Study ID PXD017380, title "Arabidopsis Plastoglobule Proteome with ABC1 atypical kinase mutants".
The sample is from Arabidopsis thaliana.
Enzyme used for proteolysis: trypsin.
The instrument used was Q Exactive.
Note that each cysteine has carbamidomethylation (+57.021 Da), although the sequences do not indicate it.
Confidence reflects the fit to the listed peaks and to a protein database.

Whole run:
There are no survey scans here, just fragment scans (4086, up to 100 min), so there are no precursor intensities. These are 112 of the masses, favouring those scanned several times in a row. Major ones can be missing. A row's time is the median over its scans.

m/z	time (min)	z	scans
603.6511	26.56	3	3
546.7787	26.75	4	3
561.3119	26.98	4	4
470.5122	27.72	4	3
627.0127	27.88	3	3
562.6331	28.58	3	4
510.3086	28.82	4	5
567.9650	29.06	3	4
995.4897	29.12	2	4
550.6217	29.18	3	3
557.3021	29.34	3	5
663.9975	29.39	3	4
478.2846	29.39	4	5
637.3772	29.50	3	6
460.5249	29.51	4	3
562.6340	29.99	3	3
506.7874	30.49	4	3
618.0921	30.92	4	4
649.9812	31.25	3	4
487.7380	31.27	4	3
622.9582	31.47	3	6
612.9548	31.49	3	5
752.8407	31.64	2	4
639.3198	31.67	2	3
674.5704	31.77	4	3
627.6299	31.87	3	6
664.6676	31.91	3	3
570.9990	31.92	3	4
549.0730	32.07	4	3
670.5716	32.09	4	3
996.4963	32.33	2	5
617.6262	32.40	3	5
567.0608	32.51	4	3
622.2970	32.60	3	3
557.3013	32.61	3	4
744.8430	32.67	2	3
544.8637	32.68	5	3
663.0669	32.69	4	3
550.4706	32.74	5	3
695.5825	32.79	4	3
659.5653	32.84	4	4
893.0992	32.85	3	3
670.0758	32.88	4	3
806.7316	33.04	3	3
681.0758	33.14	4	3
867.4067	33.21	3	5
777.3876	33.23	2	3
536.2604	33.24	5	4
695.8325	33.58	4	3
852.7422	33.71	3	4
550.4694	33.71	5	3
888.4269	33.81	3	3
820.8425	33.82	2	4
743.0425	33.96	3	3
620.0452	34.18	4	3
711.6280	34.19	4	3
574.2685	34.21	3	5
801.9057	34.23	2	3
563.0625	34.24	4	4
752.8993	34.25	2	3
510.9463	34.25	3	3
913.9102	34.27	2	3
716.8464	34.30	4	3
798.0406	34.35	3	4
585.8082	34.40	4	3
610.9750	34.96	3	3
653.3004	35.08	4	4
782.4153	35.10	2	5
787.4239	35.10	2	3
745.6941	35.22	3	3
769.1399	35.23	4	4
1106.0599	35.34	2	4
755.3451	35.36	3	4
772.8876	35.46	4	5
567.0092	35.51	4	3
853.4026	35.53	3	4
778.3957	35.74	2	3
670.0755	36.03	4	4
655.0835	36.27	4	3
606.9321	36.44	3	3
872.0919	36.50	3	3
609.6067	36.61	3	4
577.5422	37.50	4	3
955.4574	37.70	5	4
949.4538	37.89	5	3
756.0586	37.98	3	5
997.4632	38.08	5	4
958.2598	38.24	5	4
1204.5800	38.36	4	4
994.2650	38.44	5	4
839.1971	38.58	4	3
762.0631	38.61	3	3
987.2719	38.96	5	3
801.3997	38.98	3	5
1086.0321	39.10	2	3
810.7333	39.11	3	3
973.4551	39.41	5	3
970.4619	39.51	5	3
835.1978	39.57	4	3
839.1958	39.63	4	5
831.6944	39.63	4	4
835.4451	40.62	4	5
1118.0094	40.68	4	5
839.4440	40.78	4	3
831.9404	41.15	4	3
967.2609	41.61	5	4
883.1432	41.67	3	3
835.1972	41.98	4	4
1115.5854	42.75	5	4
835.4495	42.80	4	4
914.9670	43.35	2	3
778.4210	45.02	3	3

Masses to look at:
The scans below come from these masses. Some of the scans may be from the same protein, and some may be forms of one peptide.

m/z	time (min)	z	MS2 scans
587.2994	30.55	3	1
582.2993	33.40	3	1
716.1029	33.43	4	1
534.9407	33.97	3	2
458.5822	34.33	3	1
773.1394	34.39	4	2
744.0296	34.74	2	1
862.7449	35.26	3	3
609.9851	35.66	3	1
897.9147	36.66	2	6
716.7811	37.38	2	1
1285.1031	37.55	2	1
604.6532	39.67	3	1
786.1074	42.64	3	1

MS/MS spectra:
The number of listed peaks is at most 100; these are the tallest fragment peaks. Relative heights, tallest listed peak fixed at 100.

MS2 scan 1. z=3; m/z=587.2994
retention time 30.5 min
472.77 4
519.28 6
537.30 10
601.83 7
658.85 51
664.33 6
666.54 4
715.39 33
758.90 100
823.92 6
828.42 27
Peptide candidates:
- NESINEEGRLVLGCR[+14.0157] (low, 40%)
- NESINEEGR[+14.0157]LVLGCR (very low, 35%)
- NESINEE[+14.0157]GRLVLGCR (very low, 10%)
Source protein: Thylakoid lumenal 17.4 kDa protein, chloroplastic (TL17, P81760)
Marked peaks, taking the likeliest candidate: y4 = 519.28, y9^2+ = 537.30, y10^2+ = 601.83, y11^2+ = 658.85, y12^2+ = 715.39, y13^2+ = 758.90

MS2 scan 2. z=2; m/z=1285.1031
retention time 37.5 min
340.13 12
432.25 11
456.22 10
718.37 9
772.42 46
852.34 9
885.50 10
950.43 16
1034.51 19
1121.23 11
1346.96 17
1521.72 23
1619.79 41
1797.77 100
Peptide candidates:
- N[-17.0265]NAGYPHNVVFDEDEIPSGVDVAK (very low, 20%)
- NN[-17.0265]AGYPHNVVFDEDEIPSGVDVAK (very low, 20%)
Source protein: Plastocyanin major isoform, chloroplastic (DRT112, P42699), if the peptide is right
Marked peaks, taking the likeliest candidate: y4 = 432.25, y8 = 772.42, y9 = 885.50, y15 = 1619.79, b4 = 340.13, b9 = 950.43, b16 = 1797.77

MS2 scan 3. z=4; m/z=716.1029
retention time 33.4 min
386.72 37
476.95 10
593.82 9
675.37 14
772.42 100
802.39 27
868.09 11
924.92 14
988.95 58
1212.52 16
Peptide candidates:
- FKNNAGYPHNVVFDEDEIPSGVDVAK (low, 60%)
Source protein: Plastocyanin major isoform, chloroplastic (DRT112, P42699), if the peptide is right
Marked peaks: y7 = 675.37, y8 = 772.42, y8^2+ = 386.72, b14^2+ = 802.39, b17^2+ = 988.95

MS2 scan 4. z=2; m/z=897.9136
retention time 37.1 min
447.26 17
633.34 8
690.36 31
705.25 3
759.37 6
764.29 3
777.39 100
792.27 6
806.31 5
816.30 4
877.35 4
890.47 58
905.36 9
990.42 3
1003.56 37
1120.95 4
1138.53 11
Peptide candidates: unassigned

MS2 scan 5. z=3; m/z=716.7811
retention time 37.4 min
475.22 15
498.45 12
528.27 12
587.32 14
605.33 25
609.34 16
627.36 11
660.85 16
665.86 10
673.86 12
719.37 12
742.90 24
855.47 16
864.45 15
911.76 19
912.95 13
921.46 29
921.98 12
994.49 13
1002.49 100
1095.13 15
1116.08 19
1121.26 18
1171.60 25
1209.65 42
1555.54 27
Peptide candidates: unidentified

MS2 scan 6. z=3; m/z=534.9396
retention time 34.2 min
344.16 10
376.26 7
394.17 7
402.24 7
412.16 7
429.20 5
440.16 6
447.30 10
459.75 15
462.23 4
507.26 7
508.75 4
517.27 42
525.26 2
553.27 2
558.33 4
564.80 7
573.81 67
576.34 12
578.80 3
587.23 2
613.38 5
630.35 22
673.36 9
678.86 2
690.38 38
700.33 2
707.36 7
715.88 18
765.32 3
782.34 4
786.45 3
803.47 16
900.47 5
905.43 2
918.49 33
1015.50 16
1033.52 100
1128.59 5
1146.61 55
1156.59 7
Peptide candidates:
- GDGNILDDLNEATKK (very high, 99%)
Source protein: Protein COLD-REGULATED 15A, chloroplastic (COR15A, Q42512)
Marked peaks: y3 = 376.26, y5 = 576.34, y6 = 690.38, y7 = 803.47, y7^2+ = 402.24, y8 = 918.49, y8^2+ = 459.75, y9 = 1033.52, y9^2+ = 517.27, y10 = 1146.61, y10^2+ = 573.81, y11^2+ = 630.35, y13^2+ = 715.88, y5-H2O = 558.33, y6-NH3 = 673.36, y7-NH3 = 786.45, y8-H2O = 900.47, y9-H2O = 1015.50, y9-NH3^2+ = 508.75, y10-H2O = 1128.59, y10-H2O^2+ = 564.80, y12-NH3^2+ = 678.86, y13-NH3^2+ = 707.36, b6-NH3 = 553.27, b8-H2O = 782.34

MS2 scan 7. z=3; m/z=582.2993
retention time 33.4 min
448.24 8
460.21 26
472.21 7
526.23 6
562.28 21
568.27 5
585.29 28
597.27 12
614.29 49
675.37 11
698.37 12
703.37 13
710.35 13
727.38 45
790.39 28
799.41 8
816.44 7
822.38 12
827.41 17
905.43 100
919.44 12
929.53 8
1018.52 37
Peptide candidates:
- AAKGDGNILDDLNEATK (high, 90%)
Source protein: Protein COLD-REGULATED 15A, chloroplastic (COR15A, Q42512)
Marked peaks: y4 = 448.24, y5 = 562.28, y6 = 675.37, y7 = 790.39, y8 = 905.43, y9 = 1018.52, b7 = 614.29, b8 = 727.38, b7-NH3 = 597.27, b8-NH3 = 710.35

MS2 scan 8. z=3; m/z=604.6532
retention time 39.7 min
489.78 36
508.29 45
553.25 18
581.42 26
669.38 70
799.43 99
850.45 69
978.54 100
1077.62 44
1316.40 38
Peptide candidates:
- DVMEFLVKQDVVAYR (high, 90%)
Source protein: Thylakoid lumenal 17.9 kDa protein, chloroplastic (At4g24930, Q9SW33)
Marked peaks: y4 = 508.29, y7 = 850.45, y8 = 978.54, y8^2+ = 489.78, y9 = 1077.62, y11^2+ = 669.38, y13^2+ = 799.43

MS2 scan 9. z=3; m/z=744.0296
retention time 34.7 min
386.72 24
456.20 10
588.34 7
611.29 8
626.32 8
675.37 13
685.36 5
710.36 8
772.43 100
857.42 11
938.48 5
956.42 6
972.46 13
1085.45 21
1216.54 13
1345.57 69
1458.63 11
Peptide candidates:
- YPHNVVFDEDEIPSGVDVAK (high, 90%)
Source protein: Plastocyanin major isoform, chloroplastic (DRT112, P42699)
Marked peaks: y6 = 588.34, y7 = 675.37, y8 = 772.43, y8^2+ = 386.72, b5 = 611.29, b6 = 710.36, b7 = 857.42, b8 = 972.46, b10 = 1216.54, b11 = 1345.57, b12 = 1458.63

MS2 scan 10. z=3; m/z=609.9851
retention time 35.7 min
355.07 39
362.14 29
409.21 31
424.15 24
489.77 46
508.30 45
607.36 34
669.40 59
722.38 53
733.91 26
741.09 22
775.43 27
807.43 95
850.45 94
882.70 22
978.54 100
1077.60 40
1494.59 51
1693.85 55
Compared with scan 8, the neutral mass is about 16.00 Da heavier. Recurring here: that scan's y7, y8, y8^2+ and y9. Moved by the same mass, divided by the ion's charge: scan 8's y13^2+ to 807.43.
Peptide candidates:
- DVM[+15.9949]EFLVKQDVVAYR (very high, 99%)
Source protein: Thylakoid lumenal 17.9 kDa protein, chloroplastic (At4g24930, Q9SW33)
Marked peaks: y5 = 607.36, y6 = 722.38, y7 = 850.45, y8 = 978.54, y8^2+ = 489.77, y9 = 1077.60, y12^2+ = 733.91, y13^2+ = 807.43, b3 = 362.14, y13-CH4SO^2+ = 775.43, internal M[+15.9949]EF = 424.15

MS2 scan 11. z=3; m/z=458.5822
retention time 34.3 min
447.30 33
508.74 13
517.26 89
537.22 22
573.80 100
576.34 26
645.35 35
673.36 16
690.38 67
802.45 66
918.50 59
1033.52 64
Against scan 6, this peptide measures about 229.07 Da lighter. Recurring here: that scan's y5, y6, y8, y9, y9^2+ and y10^2+.
Peptide candidates:
- NILDDLNEATKK (high, 90%)
Source protein: Protein COLD-REGULATED 15A, chloroplastic (COR15A, Q42512) (or a close relative)
Marked peaks: y5 = 576.34, y6 = 690.38, y8 = 918.50, y9 = 1033.52, y9^2+ = 517.26, y10^2+ = 573.80, y6-NH3 = 673.36, y9-NH3^2+ = 508.74

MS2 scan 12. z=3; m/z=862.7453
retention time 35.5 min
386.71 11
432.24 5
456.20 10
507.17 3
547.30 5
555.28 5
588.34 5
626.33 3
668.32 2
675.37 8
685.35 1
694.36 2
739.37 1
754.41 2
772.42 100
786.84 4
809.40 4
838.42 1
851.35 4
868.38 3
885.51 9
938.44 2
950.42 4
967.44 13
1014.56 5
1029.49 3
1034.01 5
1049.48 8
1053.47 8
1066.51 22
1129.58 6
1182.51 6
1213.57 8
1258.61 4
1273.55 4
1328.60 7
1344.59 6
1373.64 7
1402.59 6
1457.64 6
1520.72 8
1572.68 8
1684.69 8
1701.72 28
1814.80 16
Compared with scan 9, the neutral mass is about 356.15 Da heavier. Shared peaks include that scan's y6, y7, y8 and y8^2+. Shifted by that mass: that scan's b5 to 967.44 (b9 here), b6 to 1066.51 (b10 here), b7 to 1213.57 (b11 here), b8 to 1328.60 (b12 here), b10 to 1572.68 (b14 here).
Peptide candidates:
- NNAGYPHNVVFDEDEIPSGVDVAK (very high, 99%)
Source protein: Plastocyanin major isoform, chloroplastic (DRT112, P42699)
Marked peaks: y4 = 432.24, y6 = 588.34, y7 = 675.37, y8 = 772.42, y8^2+ = 386.71, y9 = 885.51, y10 = 1014.56, y11 = 1129.58, y12 = 1258.61, y13 = 1373.64, y14 = 1520.72, y19^2+ = 1034.01, b8 = 868.38, b9 = 967.44, b10 = 1066.51, b11 = 1213.57, b12 = 1328.60, b13 = 1457.64, b14 = 1572.68, b14^2+ = 786.84, b15 = 1701.72, b15^2+ = 851.35, b16 = 1814.80, y8-H2O = 754.41, b9-NH3 = 950.42, b10-NH3 = 1049.48, b15-NH3 = 1684.69, internal FDED = 507.17, internal PHNVV = 547.30, internal PSGVDV = 555.28, internal PHNVVF = 694.36

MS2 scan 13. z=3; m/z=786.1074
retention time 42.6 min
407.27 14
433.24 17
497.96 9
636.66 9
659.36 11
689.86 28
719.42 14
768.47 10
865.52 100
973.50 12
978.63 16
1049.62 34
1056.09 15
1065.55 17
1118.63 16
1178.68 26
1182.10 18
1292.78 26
Peptide candidates:
- YPSLANKYQIEALPTFILFK (high, 90%)
Source protein: Thioredoxin Y2, chloroplastic (At1g43560, Q8L7S9)
Marked peaks: y6 = 768.47, y7 = 865.52, y9 = 1049.62, y10 = 1178.68, b9 = 1065.55, b12^2+ = 689.86, internal PTFILF = 719.42

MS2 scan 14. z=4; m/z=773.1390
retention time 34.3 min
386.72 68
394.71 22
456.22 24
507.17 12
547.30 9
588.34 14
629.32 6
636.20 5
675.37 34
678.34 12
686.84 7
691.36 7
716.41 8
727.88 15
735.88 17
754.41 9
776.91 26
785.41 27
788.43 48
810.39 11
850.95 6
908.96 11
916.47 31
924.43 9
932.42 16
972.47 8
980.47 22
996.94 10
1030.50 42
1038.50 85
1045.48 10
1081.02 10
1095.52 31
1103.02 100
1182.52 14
Peptide candidates: unassigned

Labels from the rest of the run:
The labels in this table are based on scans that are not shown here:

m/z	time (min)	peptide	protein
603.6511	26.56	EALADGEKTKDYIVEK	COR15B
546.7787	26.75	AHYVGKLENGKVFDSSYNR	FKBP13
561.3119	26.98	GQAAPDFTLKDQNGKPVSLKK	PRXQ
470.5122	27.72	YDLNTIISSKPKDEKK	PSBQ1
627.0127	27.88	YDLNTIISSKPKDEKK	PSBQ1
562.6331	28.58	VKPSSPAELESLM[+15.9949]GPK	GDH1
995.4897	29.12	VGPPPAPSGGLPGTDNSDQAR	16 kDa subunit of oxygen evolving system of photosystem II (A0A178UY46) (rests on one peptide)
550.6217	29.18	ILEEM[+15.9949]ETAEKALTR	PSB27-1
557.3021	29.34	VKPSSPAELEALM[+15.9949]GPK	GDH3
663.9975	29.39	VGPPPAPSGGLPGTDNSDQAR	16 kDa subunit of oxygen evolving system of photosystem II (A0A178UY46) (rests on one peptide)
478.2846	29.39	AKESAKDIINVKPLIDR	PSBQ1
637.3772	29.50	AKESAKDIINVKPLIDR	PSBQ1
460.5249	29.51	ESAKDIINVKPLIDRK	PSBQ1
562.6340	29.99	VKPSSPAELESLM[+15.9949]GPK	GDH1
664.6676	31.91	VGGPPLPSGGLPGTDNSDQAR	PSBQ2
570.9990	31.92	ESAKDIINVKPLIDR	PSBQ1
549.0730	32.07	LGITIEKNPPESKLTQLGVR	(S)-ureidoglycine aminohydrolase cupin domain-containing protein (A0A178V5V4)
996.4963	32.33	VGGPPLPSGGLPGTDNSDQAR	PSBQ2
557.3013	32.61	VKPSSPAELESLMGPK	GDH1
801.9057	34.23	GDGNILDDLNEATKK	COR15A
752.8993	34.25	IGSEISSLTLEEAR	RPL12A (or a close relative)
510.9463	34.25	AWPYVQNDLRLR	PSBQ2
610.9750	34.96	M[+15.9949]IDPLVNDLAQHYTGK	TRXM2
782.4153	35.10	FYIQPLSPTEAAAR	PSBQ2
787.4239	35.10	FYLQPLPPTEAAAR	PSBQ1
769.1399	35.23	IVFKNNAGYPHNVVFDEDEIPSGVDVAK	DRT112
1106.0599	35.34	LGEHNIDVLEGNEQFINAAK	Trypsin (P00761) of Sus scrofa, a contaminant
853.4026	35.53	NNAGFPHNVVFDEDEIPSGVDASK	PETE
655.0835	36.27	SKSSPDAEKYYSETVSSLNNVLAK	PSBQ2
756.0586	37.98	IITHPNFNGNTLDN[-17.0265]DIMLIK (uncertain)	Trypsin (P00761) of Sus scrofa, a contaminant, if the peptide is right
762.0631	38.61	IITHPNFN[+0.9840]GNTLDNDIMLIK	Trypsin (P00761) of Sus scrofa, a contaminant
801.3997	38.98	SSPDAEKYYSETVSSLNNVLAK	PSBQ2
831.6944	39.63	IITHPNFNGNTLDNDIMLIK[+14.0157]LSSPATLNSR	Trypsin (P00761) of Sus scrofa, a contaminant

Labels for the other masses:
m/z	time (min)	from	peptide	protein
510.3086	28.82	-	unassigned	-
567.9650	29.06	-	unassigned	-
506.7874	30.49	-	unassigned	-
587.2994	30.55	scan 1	NESINEEGRLVLGCR[+14.0157] (site uncertain)	TL17
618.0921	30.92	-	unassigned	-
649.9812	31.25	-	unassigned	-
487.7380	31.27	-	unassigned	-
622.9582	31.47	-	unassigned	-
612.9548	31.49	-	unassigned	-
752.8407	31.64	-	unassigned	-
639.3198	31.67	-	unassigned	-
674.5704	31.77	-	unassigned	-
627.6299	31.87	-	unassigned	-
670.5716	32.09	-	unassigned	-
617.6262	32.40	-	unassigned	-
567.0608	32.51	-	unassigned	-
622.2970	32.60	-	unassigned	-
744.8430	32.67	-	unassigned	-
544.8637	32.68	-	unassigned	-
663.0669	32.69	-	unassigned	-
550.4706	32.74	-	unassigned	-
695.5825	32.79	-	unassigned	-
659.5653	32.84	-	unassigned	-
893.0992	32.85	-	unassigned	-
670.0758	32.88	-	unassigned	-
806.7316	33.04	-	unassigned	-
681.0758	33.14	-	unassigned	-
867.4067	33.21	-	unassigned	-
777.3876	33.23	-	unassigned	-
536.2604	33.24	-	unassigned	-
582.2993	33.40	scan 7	AAKGDGNILDDLNEATK	COR15A
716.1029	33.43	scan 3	FKNNAGYPHNVVFDEDEIPSGVDVAK (uncertain)	DRT112, if the peptide is right
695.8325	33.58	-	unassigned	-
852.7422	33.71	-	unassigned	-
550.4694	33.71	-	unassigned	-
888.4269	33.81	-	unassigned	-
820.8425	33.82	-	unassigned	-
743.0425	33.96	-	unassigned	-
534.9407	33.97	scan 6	GDGNILDDLNEATKK	COR15A
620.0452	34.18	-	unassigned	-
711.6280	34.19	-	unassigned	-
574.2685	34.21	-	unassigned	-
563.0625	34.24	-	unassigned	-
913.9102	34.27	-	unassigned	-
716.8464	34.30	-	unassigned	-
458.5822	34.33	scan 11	NILDDLNEATKK	COR15A (or a close relative)
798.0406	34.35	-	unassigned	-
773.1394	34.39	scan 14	unassigned	-
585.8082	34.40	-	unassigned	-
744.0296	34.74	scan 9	YPHNVVFDEDEIPSGVDVAK	DRT112
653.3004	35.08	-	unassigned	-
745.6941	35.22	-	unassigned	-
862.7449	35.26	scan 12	NNAGYPHNVVFDEDEIPSGVDVAK	DRT112
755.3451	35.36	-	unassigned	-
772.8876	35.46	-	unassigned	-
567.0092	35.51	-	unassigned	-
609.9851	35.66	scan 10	DVM[+15.9949]EFLVKQDVVAYR	At4g24930
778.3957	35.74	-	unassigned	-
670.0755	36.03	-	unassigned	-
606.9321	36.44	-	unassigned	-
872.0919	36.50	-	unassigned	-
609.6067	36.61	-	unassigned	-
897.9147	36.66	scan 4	unassigned	-
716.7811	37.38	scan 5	unassigned	-
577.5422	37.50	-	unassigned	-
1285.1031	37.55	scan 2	N[-17.0265]NAGYPHNVVFDEDEIPSGVDVAK (only a guess)	DRT112, if the peptide is right
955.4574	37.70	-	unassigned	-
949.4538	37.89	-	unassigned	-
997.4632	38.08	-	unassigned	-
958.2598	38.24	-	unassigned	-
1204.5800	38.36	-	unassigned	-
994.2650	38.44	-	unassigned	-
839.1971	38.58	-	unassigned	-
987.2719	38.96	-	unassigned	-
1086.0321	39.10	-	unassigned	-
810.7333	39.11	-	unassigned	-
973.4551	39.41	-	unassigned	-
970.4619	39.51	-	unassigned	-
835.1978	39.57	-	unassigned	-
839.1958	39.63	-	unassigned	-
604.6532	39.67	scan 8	DVMEFLVKQDVVAYR	At4g24930
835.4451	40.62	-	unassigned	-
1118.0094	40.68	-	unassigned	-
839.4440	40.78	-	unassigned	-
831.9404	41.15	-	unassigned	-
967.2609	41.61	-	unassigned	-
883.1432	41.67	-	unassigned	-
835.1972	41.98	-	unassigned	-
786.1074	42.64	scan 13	YPSLANKYQIEALPTFILFK	At1g43560
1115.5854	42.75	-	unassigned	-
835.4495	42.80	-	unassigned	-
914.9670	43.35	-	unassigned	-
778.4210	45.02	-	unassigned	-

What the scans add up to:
- Scans 6, 7 and 11: 3 peptides of Protein COLD-REGULATED 15A, chloroplastic (COR15A, Q42512). These scans cover residues 50-67 of its 139 residues. 1 of the peptides could also come from a close relative.
- Scans 9 and 12: 2 peptides of Plastocyanin major isoform, chloroplastic (DRT112, P42699). These scans cover residues 99-122 of its 167 residues. Scans 2 and 3 may belong here too.